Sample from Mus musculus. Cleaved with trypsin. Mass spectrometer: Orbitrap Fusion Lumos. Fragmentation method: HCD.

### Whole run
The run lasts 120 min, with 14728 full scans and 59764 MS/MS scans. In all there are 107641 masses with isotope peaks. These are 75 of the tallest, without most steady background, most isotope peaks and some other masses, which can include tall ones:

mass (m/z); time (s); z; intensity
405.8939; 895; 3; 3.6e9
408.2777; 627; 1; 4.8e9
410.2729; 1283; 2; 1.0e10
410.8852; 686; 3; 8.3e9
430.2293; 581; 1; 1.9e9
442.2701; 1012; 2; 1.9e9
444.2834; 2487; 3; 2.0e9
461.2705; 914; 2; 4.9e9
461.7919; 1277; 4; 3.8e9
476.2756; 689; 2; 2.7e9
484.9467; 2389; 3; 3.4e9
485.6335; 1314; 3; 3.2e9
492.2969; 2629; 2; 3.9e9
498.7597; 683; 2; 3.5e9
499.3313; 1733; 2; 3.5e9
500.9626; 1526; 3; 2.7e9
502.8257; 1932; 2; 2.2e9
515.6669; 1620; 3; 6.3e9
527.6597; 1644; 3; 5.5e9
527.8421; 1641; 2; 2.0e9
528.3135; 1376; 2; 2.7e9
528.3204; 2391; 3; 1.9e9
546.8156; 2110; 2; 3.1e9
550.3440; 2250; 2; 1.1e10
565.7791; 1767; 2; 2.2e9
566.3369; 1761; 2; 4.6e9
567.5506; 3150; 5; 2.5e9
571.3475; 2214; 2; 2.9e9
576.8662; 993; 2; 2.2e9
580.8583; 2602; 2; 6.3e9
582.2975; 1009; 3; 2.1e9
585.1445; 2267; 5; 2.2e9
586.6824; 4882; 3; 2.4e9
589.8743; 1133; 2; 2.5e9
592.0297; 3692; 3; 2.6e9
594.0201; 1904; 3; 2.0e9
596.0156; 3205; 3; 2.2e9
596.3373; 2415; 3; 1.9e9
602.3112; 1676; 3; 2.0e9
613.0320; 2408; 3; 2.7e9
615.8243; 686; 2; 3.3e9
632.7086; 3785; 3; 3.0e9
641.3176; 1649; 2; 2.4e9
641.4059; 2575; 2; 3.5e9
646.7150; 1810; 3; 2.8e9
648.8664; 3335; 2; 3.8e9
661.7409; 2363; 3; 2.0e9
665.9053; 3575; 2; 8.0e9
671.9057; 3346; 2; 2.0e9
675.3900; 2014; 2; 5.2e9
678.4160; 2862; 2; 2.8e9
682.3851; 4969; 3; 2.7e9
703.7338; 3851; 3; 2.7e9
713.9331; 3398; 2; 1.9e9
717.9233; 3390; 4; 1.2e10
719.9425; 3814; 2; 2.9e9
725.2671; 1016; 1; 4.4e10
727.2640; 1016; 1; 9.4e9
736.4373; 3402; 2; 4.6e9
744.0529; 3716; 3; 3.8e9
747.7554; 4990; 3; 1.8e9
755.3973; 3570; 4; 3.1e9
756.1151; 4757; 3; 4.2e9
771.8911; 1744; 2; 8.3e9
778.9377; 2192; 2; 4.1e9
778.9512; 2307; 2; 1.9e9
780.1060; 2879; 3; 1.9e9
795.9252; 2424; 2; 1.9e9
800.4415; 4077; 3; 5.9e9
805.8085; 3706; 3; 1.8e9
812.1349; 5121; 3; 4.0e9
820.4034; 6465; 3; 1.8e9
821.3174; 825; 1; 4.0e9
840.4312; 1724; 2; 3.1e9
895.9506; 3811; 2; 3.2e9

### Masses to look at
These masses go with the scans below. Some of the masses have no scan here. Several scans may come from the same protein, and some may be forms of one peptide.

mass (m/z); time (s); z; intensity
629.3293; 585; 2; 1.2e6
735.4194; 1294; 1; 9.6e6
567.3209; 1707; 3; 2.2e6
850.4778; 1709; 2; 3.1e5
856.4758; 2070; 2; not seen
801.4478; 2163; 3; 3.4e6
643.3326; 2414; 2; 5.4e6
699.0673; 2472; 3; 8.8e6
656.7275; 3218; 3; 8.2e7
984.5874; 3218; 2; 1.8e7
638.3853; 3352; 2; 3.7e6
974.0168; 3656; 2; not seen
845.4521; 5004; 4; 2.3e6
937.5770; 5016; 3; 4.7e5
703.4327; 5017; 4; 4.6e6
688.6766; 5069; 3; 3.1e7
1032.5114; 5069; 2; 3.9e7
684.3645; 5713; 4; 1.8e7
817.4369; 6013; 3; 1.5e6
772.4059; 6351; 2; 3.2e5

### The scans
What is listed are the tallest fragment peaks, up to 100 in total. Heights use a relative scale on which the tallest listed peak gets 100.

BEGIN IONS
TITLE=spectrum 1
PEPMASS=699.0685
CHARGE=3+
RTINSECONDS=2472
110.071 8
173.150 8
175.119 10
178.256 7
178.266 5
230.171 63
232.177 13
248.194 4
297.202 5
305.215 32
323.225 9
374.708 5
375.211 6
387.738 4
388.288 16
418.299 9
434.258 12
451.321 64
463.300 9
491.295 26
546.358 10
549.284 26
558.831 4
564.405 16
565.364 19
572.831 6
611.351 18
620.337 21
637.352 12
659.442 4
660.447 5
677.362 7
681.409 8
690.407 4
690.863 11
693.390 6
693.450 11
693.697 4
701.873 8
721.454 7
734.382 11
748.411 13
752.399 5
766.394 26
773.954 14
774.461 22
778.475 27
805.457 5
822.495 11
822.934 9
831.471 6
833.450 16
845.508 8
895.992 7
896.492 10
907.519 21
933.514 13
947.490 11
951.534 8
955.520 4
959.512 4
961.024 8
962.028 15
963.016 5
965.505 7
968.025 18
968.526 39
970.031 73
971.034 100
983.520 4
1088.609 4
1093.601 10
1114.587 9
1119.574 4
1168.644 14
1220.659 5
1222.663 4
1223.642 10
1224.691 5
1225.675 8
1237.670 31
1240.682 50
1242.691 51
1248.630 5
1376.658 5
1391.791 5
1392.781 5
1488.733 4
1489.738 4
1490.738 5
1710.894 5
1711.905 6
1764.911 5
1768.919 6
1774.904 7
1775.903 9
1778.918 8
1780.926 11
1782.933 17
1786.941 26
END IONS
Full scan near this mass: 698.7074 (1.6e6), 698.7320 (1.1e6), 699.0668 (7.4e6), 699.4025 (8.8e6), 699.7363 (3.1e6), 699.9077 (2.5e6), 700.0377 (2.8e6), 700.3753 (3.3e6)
ID: (tmtpro)-EDK(tmtpro)YEEEIK(tmtpro)
Posterior probability: 0.90
Protein: Tropomyosin alpha-1 chain (Tpm1, P58771) (or a close relative)
Peaks accounted for: {"451.321": "y1", "564.405": "y2", "693.450": "y3", "822.495": "y4", "951.534": "y5", "1114.587": "y6", "773.954": "y7^2+", "831.471": "y8^2+", "434.258": "b1", "549.284": "b2", "491.295": "b3^2+", "572.831": "b4^2+", "637.352": "b5^2+", "701.873": "b6^2+", "766.394": "b7^2+", "822.934": "b8^2+", "805.457": "y4-NH3", "933.514": "y5-H2O", "693.390": "p-NH3^3+", "305.215": "whole tag", "774.461": "y7^2+ M+1"}

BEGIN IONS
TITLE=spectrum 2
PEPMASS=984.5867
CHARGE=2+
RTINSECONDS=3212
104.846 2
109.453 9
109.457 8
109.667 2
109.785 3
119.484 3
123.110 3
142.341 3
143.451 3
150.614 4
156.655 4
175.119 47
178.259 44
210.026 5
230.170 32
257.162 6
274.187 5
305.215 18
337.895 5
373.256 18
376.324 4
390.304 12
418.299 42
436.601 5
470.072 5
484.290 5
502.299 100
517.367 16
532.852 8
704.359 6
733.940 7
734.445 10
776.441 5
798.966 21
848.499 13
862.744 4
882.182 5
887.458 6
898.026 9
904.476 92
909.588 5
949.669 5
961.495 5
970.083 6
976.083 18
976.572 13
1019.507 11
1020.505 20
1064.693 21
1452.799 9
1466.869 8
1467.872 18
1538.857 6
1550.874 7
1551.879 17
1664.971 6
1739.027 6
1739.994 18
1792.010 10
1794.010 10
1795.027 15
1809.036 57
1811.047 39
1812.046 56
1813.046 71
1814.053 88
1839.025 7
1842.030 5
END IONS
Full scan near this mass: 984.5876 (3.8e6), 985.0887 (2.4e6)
ID: (tmtpro)-IVK(tmtpro)DSLSDEVVR
Posterior probability: 0.99
Protein: Hydroxysteroid dehydrogenase-like protein 2 (Hsdl2, Q2TPA8)
Peaks accounted for: {"175.119": "y1", "274.187": "y2", "373.256": "y3", "502.299": "y4", "704.359": "y6", "904.476": "y8", "1019.507": "y9", "1550.874": "y11", "418.299": "b1", "517.367": "b2", "949.669": "b3", "1064.693": "b4", "1466.869": "b8", "733.940": "b8^2+", "257.162": "y2-NH3", "484.290": "y4-H2O", "390.304": "a1", "305.215": "whole tag", "734.445": "b8^2+ M+1"}

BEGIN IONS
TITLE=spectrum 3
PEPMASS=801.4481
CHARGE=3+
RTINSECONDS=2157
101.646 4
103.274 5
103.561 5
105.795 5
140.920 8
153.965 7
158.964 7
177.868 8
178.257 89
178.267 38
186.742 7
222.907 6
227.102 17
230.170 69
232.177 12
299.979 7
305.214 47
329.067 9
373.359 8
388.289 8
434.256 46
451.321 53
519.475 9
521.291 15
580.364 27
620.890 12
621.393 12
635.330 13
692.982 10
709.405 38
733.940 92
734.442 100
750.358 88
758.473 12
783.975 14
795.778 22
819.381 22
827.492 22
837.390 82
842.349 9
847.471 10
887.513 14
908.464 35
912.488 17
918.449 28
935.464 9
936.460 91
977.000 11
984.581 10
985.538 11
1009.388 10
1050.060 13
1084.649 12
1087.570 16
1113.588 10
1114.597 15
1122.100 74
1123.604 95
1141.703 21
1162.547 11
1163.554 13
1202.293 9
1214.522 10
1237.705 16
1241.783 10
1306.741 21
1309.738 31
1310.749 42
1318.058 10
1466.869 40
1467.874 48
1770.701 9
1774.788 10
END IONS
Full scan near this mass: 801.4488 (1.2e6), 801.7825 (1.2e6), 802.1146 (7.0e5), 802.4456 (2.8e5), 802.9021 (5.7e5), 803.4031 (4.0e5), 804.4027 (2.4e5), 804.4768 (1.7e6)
ID: (tmtpro)-ESNDSVPEVK(tmtpro)EEK(tmtpro)
Posterior probability: 0.99
Protein: Hydroxysteroid dehydrogenase-like protein 2 (Hsdl2, Q2TPA8)
Peaks accounted for: {"451.321": "y1", "580.364": "y2", "709.405": "y3", "1141.703": "y4", "620.890": "y5^2+", "1466.869": "y7", "733.940": "y7^2+", "434.256": "b1", "521.291": "b2", "635.330": "b3", "750.358": "b4", "837.390": "b5", "936.460": "b6", "1162.547": "b8", "847.471": "b10^2+", "819.381": "b5-H2O", "918.449": "b6-H2O", "908.464": "a6", "795.778": "p-NH3^3+", "758.473": "internal PEVK(tmtpro)", "887.513": "internal PEVK(tmtpro)E", "305.214": "whole tag", "621.393": "y5^2+ M+1", "734.442": "y7^2+ M+1", "1163.554": "b8 M+1", "1467.874": "y7 M+1"}

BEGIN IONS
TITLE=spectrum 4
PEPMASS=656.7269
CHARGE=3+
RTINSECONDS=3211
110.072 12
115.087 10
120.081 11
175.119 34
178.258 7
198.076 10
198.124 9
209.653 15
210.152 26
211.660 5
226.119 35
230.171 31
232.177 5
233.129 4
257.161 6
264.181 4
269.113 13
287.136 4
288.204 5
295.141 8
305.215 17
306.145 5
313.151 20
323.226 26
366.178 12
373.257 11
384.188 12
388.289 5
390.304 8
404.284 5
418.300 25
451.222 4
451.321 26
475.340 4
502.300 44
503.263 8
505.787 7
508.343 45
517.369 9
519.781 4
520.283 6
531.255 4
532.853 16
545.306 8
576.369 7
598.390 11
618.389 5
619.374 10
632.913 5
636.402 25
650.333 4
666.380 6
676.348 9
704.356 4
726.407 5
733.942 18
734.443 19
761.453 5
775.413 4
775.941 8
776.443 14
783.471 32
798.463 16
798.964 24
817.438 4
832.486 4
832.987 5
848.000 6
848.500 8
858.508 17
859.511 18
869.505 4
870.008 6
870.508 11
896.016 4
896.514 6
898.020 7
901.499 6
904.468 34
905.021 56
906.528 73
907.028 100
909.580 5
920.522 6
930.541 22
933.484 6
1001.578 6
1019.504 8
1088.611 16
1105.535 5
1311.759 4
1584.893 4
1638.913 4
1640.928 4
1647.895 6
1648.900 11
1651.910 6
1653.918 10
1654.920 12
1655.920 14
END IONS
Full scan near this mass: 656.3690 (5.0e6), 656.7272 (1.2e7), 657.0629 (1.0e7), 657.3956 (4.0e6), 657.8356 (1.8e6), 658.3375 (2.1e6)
The same neutral mass as scan 2, in a different charge state and at about the same time. The peaks in common include scan 2's b2, b8^2+, y1, y3, y4, y6, y8 and y9.
ID: (tmtpro)-IVK(tmtpro)DSLSDEVVR
Posterior probability: 0.99
Protein: Hydroxysteroid dehydrogenase-like protein 2 (Hsdl2, Q2TPA8)
Peaks accounted for: {"175.119": "y1", "373.257": "y3", "502.300": "y4", "704.356": "y6", "817.438": "y7", "904.468": "y8", "1019.504": "y9", "726.407": "y10^2+", "775.941": "y11^2+", "418.300": "b1", "517.369": "b2", "475.340": "b3^2+", "532.853": "b4^2+", "576.369": "b5^2+", "632.913": "b6^2+", "733.942": "b8^2+", "798.463": "b9^2+", "848.000": "b10^2+", "257.161": "y2-NH3", "390.304": "a1", "734.443": "internal VK(tmtpro)DS", "305.215": "whole tag", "776.443": "y11^2+ M+1", "798.964": "b9^2+ M+1", "848.500": "b10^2+ M+1"}

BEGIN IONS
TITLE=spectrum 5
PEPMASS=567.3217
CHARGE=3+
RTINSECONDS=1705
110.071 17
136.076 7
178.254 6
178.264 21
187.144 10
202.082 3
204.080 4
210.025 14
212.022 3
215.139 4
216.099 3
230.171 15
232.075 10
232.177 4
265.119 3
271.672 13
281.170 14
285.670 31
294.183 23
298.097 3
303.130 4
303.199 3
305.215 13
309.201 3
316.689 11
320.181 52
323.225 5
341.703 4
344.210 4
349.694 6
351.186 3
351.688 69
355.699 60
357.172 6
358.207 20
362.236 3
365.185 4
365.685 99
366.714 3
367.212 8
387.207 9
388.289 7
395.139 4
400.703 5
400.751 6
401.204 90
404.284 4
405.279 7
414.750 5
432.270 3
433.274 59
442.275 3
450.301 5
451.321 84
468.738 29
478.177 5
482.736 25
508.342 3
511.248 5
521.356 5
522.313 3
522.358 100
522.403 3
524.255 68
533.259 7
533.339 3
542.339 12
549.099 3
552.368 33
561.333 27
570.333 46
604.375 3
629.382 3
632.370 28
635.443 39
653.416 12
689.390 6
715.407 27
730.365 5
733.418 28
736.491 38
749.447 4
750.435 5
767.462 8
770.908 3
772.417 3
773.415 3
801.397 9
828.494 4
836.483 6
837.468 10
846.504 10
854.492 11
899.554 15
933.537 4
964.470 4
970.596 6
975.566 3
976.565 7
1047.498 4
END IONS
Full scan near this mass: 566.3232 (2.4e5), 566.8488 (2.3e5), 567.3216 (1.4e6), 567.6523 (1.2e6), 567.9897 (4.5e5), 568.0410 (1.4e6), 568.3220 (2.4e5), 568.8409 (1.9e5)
ID: (tmtpro)-QHC(cam)AYTIAK(tmtpro)
Posterior probability: 0.99
Protein: Hydroxysteroid dehydrogenase-like protein 2 (Hsdl2, Q2TPA8)
Peaks accounted for: {"451.321": "y1", "522.358": "y2", "635.443": "y3", "736.491": "y4", "899.554": "y5", "970.596": "y6", "433.274": "b1", "570.333": "b2", "285.670": "b2^2+", "730.365": "b3", "365.685": "b3^2+", "801.397": "b4", "401.204": "b4^2+", "964.470": "b5", "482.736": "b5^2+", "533.259": "b6^2+", "357.172": "b3-NH3^2+", "1047.498": "b6-H2O", "524.255": "b6-H2O^2+", "405.279": "a1", "542.339": "a2", "187.144": "internal TI-CO", "204.080": "internal C(cam)A-CO", "215.139": "internal TI", "232.075": "internal C(cam)A", "265.119": "internal YT", "298.097": "internal HC(cam)", "395.139": "internal C(cam)AY", "110.071": "imm(H)", "136.076": "imm(Y)", "305.215": "whole tag"}
Probably mixed in: (tmtpro)-GAQATLSNTTK(tmtpro), 3+, precursor 567.33. Ions: y2 552.368, b3 561.333, b4 632.370, y3 653.416, b5 733.418, y4 767.462, b6 846.504, y5 854.492, b7 933.537

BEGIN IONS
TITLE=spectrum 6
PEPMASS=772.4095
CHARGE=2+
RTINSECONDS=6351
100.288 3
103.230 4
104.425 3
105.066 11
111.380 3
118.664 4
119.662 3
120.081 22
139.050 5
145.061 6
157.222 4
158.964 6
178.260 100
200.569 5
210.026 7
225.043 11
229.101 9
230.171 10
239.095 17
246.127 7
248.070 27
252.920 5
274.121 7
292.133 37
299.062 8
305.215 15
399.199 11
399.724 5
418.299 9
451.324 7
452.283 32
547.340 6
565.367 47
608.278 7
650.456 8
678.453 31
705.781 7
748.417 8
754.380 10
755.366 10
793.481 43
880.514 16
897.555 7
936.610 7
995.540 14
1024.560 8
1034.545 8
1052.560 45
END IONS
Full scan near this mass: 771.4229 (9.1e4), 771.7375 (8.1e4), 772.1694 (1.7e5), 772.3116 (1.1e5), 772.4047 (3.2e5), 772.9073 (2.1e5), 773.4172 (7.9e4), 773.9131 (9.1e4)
ID: (tmtpro)-FLLDSDGLSC(cam)L
Posterior probability: 0.90
Protein: Large ribosomal subunit protein mL46 (Mrpl46, Q9EQI8)
Peaks accounted for: {"292.133": "y2", "452.283": "b1", "565.367": "b2", "678.453": "b3", "793.481": "b4", "880.514": "b5", "995.540": "b6", "1052.560": "b7", "274.121": "y2-H2O", "1034.545": "b7-H2O", "650.456": "a3", "1024.560": "a7", "248.070": "internal SC(cam)", "120.081": "imm(F)", "305.215": "whole tag"}

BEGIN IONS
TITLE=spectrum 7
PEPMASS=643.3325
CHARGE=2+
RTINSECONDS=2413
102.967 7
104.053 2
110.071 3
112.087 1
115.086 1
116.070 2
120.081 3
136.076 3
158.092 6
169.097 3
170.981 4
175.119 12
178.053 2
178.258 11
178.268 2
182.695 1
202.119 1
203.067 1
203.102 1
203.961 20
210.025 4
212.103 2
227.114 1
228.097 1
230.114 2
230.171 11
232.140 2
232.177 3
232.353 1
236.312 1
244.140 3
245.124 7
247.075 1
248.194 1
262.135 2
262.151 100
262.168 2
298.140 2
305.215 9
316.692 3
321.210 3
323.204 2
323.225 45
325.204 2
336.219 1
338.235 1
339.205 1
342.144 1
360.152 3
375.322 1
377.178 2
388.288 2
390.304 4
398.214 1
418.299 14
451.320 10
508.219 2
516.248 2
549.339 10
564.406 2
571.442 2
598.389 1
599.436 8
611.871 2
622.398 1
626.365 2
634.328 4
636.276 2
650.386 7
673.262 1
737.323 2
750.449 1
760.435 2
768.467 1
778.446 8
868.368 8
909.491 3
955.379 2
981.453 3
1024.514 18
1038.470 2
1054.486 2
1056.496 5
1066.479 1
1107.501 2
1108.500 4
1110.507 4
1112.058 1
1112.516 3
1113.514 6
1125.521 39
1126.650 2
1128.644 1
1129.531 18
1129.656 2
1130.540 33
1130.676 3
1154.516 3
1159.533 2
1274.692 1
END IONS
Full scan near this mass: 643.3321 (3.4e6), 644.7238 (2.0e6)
ID: (tmtpro)-LMTQMN(deam)SR
Posterior probability: 0.99
Protein: Hydroxysteroid dehydrogenase-like protein 2 (Hsdl2, Q2TPA8)
Peaks accounted for: {"175.119": "y1", "262.151": "y2", "377.178": "y3", "508.219": "y4", "636.276": "y5", "737.323": "y6", "868.368": "y7", "418.299": "b1", "549.339": "b2", "650.386": "b3", "778.446": "b4", "909.491": "b5", "1024.514": "b6", "158.092": "y1-NH3", "244.140": "y2-H2O", "245.124": "y2-NH3", "360.152": "y3-NH3", "760.435": "b4-H2O", "390.304": "a1", "622.398": "a3", "750.449": "a4", "634.328": "p-H2O^2+", "104.053": "imm(M)", "112.087": "imm(R-NH3)", "305.215": "whole tag"}

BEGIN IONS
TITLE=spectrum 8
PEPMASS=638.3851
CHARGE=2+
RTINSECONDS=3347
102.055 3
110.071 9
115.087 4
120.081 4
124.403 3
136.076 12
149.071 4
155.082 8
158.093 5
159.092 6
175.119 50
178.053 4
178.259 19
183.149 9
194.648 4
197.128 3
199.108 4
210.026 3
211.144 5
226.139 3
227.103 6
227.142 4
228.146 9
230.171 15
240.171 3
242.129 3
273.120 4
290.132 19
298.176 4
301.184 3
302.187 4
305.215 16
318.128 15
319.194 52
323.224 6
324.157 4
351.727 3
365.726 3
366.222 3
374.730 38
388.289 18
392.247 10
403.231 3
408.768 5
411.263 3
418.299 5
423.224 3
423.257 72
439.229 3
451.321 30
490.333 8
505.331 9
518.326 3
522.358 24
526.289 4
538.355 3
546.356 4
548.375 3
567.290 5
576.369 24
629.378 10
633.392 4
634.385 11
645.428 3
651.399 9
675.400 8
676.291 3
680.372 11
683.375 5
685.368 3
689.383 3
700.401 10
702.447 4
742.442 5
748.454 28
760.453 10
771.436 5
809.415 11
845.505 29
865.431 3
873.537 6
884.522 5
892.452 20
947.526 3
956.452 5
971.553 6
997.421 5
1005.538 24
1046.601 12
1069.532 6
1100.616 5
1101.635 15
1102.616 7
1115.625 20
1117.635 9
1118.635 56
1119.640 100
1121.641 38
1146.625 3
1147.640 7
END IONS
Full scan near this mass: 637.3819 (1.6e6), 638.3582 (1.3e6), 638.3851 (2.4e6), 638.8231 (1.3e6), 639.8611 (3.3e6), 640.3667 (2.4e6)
ID: (tmtpro)-SLAPSILDR
Posterior probability: 0.99
Protein: Protein kish-A (Tmem167a, Q9CR64)
Peaks accounted for: {"175.119": "y1", "403.231": "y3", "700.401": "y6", "771.436": "y7", "884.522": "y8", "392.247": "b1", "505.331": "b2", "576.369": "b3", "760.453": "b5", "873.537": "b6", "158.093": "y1-NH3", "273.120": "y2-NH3", "683.375": "y6-NH3", "742.442": "b5-H2O", "548.375": "a3", "629.378": "p-H2O^2+", "305.215": "whole tag"}

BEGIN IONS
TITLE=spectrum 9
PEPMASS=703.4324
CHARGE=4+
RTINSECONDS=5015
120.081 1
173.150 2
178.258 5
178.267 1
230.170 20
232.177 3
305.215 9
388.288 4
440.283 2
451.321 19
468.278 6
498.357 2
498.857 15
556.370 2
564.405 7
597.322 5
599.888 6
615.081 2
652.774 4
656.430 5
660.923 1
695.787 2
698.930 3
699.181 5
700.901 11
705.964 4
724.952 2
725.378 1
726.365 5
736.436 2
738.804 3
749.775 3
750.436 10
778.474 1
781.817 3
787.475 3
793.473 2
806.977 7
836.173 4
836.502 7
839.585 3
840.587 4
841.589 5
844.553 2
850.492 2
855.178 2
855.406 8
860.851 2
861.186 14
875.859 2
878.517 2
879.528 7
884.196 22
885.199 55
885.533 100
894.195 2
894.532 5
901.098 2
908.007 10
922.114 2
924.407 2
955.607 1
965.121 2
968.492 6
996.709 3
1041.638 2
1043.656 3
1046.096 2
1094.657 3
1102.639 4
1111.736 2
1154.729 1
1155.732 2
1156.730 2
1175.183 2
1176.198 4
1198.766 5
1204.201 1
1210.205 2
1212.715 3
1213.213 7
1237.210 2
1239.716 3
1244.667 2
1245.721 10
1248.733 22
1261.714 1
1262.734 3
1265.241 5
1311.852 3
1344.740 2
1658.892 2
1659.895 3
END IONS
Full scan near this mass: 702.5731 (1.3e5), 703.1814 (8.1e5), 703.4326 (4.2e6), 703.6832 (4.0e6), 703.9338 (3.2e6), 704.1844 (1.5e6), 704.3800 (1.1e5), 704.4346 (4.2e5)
ID: (tmtpro)-YEEEIK(tmtpro)VLSDK(tmtpro)LK(tmtpro)
Posterior probability: 0.99
Protein: Tropomyosin alpha-1 chain (Tpm1, P58771)
Peaks accounted for: {"451.321": "y1", "564.405": "y2", "996.709": "y3", "498.857": "y3^2+", "1111.736": "y4", "556.370": "y4^2+", "1198.766": "y5", "599.888": "y5^2+", "1311.852": "y6", "656.430": "y6^2+", "705.964": "y7^2+", "922.114": "y8^2+", "615.081": "y8^3+", "652.774": "y9^3+", "695.787": "y10^3+", "738.804": "y11^3+", "781.817": "y12^3+", "468.278": "b1", "597.322": "b2", "726.365": "b3", "855.406": "b4", "968.492": "b5", "700.901": "b6^2+", "750.436": "b7^2+", "806.977": "b8^2+", "850.492": "b9^2+", "908.007": "b10^2+", "749.775": "b11^3+", "787.475": "b12^3+", "440.283": "a1", "698.930": "p-H2O^4+", "699.181": "p-NH3^4+", "305.215": "whole tag"}

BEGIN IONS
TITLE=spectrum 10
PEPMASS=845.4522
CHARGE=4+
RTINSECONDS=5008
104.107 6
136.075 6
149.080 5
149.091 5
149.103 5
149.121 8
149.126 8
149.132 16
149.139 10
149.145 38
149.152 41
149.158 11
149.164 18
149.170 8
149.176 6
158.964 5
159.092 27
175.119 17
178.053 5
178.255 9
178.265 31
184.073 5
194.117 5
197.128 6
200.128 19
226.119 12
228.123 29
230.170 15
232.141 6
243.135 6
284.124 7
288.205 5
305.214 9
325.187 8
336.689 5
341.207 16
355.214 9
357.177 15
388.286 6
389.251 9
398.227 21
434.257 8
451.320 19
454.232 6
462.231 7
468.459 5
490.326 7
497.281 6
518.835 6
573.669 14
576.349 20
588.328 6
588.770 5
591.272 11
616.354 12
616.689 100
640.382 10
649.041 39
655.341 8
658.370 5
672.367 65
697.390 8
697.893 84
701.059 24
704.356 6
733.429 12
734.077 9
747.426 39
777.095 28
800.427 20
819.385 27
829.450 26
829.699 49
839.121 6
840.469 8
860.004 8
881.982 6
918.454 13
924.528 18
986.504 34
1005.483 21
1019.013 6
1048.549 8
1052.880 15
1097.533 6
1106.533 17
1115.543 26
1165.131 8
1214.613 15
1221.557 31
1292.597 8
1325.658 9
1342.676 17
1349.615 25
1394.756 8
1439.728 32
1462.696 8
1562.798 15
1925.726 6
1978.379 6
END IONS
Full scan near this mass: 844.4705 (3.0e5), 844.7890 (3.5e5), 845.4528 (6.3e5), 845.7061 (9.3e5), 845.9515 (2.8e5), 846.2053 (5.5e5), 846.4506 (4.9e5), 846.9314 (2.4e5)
ID: (tmtpro)-EK(tmtpro)LGDQDVWM(ox)LPQVEWQPGETLR
Posterior probability: 0.99
Protein: Large ribosomal subunit protein mL46 (Mrpl46, Q9EQI8)
Peaks accounted for: {"175.119": "y1", "288.205": "y2", "389.251": "y3", "672.367": "y6", "336.689": "y6^2+", "800.427": "y7", "986.504": "y8", "1115.543": "y9", "1214.613": "y10", "1342.676": "y11", "1439.728": "y12", "434.257": "b1", "490.326": "b3^2+", "518.835": "b4^2+", "576.349": "b5^2+", "640.382": "b6^2+", "697.893": "b7^2+", "747.426": "b8^2+", "840.469": "b9^2+", "655.341": "y6-NH3", "1097.533": "y9-H2O", "1325.658": "y11-NH3", "829.450": "p-CH4SO^4+", "284.124": "internal PGE", "325.187": "internal PQV", "357.177": "internal QVE", "454.232": "internal PQVE", "159.092": "imm(W)", "305.214": "whole tag", "829.699": "p-CH4SO^4+ M+1"}

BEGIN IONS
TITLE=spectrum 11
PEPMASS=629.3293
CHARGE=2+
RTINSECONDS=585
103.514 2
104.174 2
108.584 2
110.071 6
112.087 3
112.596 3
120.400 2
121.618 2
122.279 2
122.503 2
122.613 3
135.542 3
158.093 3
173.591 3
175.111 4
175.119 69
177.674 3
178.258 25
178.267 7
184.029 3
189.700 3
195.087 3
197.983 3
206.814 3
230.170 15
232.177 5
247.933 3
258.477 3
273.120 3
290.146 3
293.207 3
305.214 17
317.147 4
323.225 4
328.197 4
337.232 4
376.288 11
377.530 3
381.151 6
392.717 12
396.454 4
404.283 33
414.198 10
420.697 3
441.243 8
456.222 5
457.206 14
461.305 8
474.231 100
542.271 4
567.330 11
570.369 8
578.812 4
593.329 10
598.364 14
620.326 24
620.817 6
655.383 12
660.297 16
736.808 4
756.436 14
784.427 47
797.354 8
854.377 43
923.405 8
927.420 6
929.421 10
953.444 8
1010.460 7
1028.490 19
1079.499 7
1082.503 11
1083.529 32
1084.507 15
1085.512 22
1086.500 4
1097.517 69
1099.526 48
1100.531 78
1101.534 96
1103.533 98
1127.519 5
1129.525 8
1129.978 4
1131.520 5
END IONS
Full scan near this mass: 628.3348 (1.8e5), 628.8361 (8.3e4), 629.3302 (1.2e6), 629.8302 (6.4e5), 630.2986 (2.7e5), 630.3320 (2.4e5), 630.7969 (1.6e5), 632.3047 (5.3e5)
ID: (tmtpro)-VGHGEPSDR
Posterior probability: 0.99
Protein: Hydroxysteroid dehydrogenase-like protein 2 (Hsdl2, Q2TPA8)
Peaks accounted for: {"175.119": "y1", "290.146": "y2", "474.231": "y4", "660.297": "y6", "797.354": "y7", "854.377": "y8", "404.283": "b1", "461.305": "b2", "598.364": "b3", "655.383": "b4", "328.197": "b4^2+", "784.427": "b5", "392.717": "b5^2+", "441.243": "b6^2+", "1083.529": "b8", "542.271": "b8^2+", "158.093": "y1-NH3", "273.120": "y2-NH3", "456.222": "y4-H2O", "457.206": "y4-NH3", "376.288": "a1", "570.369": "a3", "756.436": "a5", "620.326": "p-H2O^2+", "620.817": "p-NH3^2+", "195.087": "internal GH", "381.151": "internal GHGE", "110.071": "imm(H)", "112.087": "imm(R-NH3)", "305.214": "whole tag"}

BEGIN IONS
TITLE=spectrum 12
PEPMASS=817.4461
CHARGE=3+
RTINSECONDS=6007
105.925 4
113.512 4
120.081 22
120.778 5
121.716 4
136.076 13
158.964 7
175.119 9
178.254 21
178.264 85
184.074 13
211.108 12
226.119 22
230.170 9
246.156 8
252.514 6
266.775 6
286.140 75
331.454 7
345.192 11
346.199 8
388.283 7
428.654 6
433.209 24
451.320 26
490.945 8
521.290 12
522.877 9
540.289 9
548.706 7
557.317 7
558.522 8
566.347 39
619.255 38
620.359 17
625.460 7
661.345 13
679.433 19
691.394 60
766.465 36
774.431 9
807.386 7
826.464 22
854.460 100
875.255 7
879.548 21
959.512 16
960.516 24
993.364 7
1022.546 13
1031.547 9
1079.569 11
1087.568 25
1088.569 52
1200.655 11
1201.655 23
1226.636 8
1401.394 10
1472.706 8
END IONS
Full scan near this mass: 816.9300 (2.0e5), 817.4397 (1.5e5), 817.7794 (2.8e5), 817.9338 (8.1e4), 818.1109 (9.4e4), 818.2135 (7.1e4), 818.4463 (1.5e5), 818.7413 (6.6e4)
ID: (tmtpro)-TDVAYPAGFMDVISIDK(tmtpro)
Posterior probability: 0.99
Protein: a variant or close relative of Small ribosomal subunit protein eS4 (Rps4x, P62702)
Peaks accounted for: {"451.320": "y1", "566.347": "y2", "679.433": "y3", "766.465": "y4", "879.548": "y5", "521.290": "b2", "620.359": "b3", "691.394": "b4", "854.460": "b5", "1022.546": "b7", "1079.569": "b8", "1226.636": "b9", "1472.706": "b11", "826.464": "a5", "226.119": "internal PAG", "286.140": "internal DVA", "619.255": "internal PAGFMD", "120.081": "imm(F)", "136.076": "imm(Y)"}

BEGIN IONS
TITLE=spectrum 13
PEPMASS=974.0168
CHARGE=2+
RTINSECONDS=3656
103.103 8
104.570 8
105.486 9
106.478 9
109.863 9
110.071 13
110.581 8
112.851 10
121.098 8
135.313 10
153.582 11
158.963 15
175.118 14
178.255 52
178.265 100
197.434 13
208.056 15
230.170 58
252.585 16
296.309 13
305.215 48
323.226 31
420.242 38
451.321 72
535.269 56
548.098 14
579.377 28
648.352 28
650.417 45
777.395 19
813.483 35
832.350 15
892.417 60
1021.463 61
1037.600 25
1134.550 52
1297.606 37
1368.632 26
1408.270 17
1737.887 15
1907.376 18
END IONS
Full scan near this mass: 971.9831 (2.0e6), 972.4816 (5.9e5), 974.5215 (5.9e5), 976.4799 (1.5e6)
ID: (tmtpro)-DDLEDELYAQK(tmtpro)
Posterior probability: 0.99
Protein: Tropomyosin alpha-1 chain (Tpm1, P58771) (or a close relative)
Peaks accounted for: {"451.321": "y1", "579.377": "y2", "650.417": "y3", "813.483": "y4", "420.242": "b1", "535.269": "b2", "648.352": "b3", "777.395": "b4", "892.417": "b5", "1021.463": "b6", "1134.550": "b7", "1297.606": "b8", "1037.600": "y6-H2O", "305.215": "whole tag"}

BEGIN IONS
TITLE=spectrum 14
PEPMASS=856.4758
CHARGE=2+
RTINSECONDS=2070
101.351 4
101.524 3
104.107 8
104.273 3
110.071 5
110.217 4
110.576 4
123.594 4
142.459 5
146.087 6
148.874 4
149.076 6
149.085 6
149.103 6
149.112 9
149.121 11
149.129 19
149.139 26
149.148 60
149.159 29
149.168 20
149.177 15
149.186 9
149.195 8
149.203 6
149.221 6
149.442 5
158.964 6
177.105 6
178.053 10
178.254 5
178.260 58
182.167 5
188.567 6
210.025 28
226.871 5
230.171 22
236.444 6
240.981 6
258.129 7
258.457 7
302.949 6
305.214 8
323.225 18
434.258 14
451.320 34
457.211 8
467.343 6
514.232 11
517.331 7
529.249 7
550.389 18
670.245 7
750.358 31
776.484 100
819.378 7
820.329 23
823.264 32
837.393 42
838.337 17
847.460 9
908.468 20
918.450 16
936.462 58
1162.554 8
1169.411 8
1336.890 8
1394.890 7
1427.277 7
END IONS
Against scan 3, the neutral mass is about 690.39 Da lighter. Shared peaks include that scan's b1, b4, b5, b6, b8 and y1. Shifted by that mass: that scan's y7 to 776.484 (y4 here).
ID: (tmtpro)-ESNDSVPEVK(tmtpro)
Posterior probability: 0.99
Protein: Hydroxysteroid dehydrogenase-like protein 2 (Hsdl2, Q2TPA8)
Peaks accounted for: {"451.320": "y1", "550.389": "y2", "776.484": "y4", "434.258": "b1", "750.358": "b4", "837.393": "b5", "936.462": "b6", "1162.554": "b8", "819.378": "b5-H2O", "918.450": "b6-H2O", "908.468": "a6", "847.460": "p-H2O^2+", "305.214": "whole tag"}

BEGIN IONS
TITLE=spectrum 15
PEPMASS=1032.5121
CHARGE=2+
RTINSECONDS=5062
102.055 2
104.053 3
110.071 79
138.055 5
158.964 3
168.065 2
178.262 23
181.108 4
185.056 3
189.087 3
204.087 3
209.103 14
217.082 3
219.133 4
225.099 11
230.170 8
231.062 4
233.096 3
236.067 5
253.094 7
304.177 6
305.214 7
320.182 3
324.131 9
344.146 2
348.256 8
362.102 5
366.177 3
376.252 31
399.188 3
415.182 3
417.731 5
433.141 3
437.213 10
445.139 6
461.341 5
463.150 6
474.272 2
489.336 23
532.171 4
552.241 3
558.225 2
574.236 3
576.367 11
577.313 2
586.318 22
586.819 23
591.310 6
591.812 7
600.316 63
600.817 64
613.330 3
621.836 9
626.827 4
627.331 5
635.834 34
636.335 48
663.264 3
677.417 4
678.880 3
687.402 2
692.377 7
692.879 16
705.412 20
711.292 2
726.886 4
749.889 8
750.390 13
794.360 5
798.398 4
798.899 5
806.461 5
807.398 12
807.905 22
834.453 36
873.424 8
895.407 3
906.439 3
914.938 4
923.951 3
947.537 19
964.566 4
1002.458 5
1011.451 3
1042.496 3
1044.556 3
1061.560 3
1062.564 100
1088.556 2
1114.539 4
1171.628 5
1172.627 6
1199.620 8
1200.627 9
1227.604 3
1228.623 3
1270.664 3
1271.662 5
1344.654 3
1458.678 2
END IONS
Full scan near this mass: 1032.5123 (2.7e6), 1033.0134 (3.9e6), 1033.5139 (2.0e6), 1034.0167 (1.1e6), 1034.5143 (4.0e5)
ID: (tmtpro)-AISEELDHALN(deam)DMTSI
Posterior probability: 0.98
Protein: Tropomyosin alpha-1 chain (Tpm1, P58771)
Peaks accounted for: {"219.133": "y2", "320.182": "y3", "794.360": "y7", "1002.458": "y9", "376.252": "b1", "489.336": "b2", "576.367": "b3", "705.412": "b4", "834.453": "b5", "947.537": "b6", "1062.564": "b7", "1199.620": "b8", "600.316": "b8^2+", "1270.664": "b9", "635.834": "b9^2+", "692.377": "b10^2+", "749.889": "b11^2+", "807.398": "b12^2+", "663.264": "y6-H2O", "687.402": "b4-H2O", "1044.556": "b7-H2O", "591.310": "b8-H2O^2+", "626.827": "b9-H2O^2+", "798.398": "b12-H2O^2+", "914.938": "b14-NH3^2+", "348.256": "a1", "461.341": "a2", "677.417": "a4", "806.461": "a5", "1171.628": "a8", "181.108": "internal HA-CO", "189.087": "internal TS", "209.103": "internal HA", "217.082": "internal SE", "225.099": "internal DH-CO", "231.062": "internal N(deam)D", "233.096": "internal MT", "253.094": "internal DH", "324.131": "internal DHA", "344.146": "internal LN(deam)D", "362.102": "internal N(deam)DM", "366.177": "internal LDH", "415.182": "internal ALN(deam)D", "437.213": "internal LDHA", "463.150": "internal N(deam)DMT", "102.055": "imm(E)", "104.053": "imm(M)", "110.071": "imm(H)", "305.214": "whole tag", "591.812": "b8-H2O^2+ M+1", "600.817": "b8^2+ M+1", "627.331": "b9-H2O^2+ M+1", "636.335": "b9^2+ M+1", "750.390": "b11^2+ M+1", "798.899": "b12-H2O^2+ M+1", "807.905": "b12^2+ M+1", "1172.627": "a8 M+1", "1200.627": "b8 M+1", "1271.662": "b9 M+1"}

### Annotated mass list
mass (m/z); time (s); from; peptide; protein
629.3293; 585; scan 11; (tmtpro)-VGHGEPSDR; Hsdl2
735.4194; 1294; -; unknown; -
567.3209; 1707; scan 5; (tmtpro)-QHC(cam)AYTIAK(tmtpro); Hsdl2
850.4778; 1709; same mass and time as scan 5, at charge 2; (tmtpro)-QHC(cam)AYTIAK(tmtpro); Hsdl2
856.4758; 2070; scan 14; (tmtpro)-ESNDSVPEVK(tmtpro); Hsdl2
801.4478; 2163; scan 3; (tmtpro)-ESNDSVPEVK(tmtpro)EEK(tmtpro); Hsdl2
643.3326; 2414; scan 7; (tmtpro)-LMTQMN(deam)SR; Hsdl2
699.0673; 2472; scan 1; (tmtpro)-EDK(tmtpro)YEEEIK(tmtpro); Tpm1 (or a close relative)
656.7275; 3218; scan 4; (tmtpro)-IVK(tmtpro)DSLSDEVVR; Hsdl2
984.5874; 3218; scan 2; (tmtpro)-IVK(tmtpro)DSLSDEVVR; Hsdl2
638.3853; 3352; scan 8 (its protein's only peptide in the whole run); (tmtpro)-SLAPSILDR; Tmem167a (rests on one peptide)
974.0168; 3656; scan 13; (tmtpro)-DDLEDELYAQK(tmtpro); Tpm1 (or a close relative)
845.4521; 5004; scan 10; (tmtpro)-EK(tmtpro)LGDQDVWM(ox)LPQVEWQPGETLR; Mrpl46
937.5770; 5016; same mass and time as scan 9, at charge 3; (tmtpro)-YEEEIK(tmtpro)VLSDK(tmtpro)LK(tmtpro); Tpm1
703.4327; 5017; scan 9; (tmtpro)-YEEEIK(tmtpro)VLSDK(tmtpro)LK(tmtpro); Tpm1
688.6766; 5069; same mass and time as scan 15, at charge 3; (tmtpro)-AISEELDHALN(deam)DMTSI; Tpm1
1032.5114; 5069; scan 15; (tmtpro)-AISEELDHALN(deam)DMTSI; Tpm1
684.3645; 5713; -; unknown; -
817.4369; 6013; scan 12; (tmtpro)-TDVAYPAGFMDVISIDK(tmtpro); a variant or close relative of Rps4x
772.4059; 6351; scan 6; (tmtpro)-FLLDSDGLSC(cam)L; Mrpl46

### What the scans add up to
- Scans 1, 9, 13 and 15: 4 peptides of Tropomyosin alpha-1 chain (Tpm1, P58771). These scans cover residues 218-233, 254-264 and 269-284 of its 284 residues. 2 of the peptides could also come from a close relative.
- Scans 2, 3, 4, 5, 7, 11 and 14: 6 peptides of Hydroxysteroid dehydrogenase-like protein 2 (Hsdl2, Q2TPA8). These scans cover residues 164-172, 286-298, 388-399, 428-436 and 482-489 of its 490 residues.
- Scans 6 and 10: 2 peptides of Large ribosomal subunit protein mL46 (Mrpl46, Q9EQI8). These scans cover residues 161-183 and 273-283 of its 283 residues.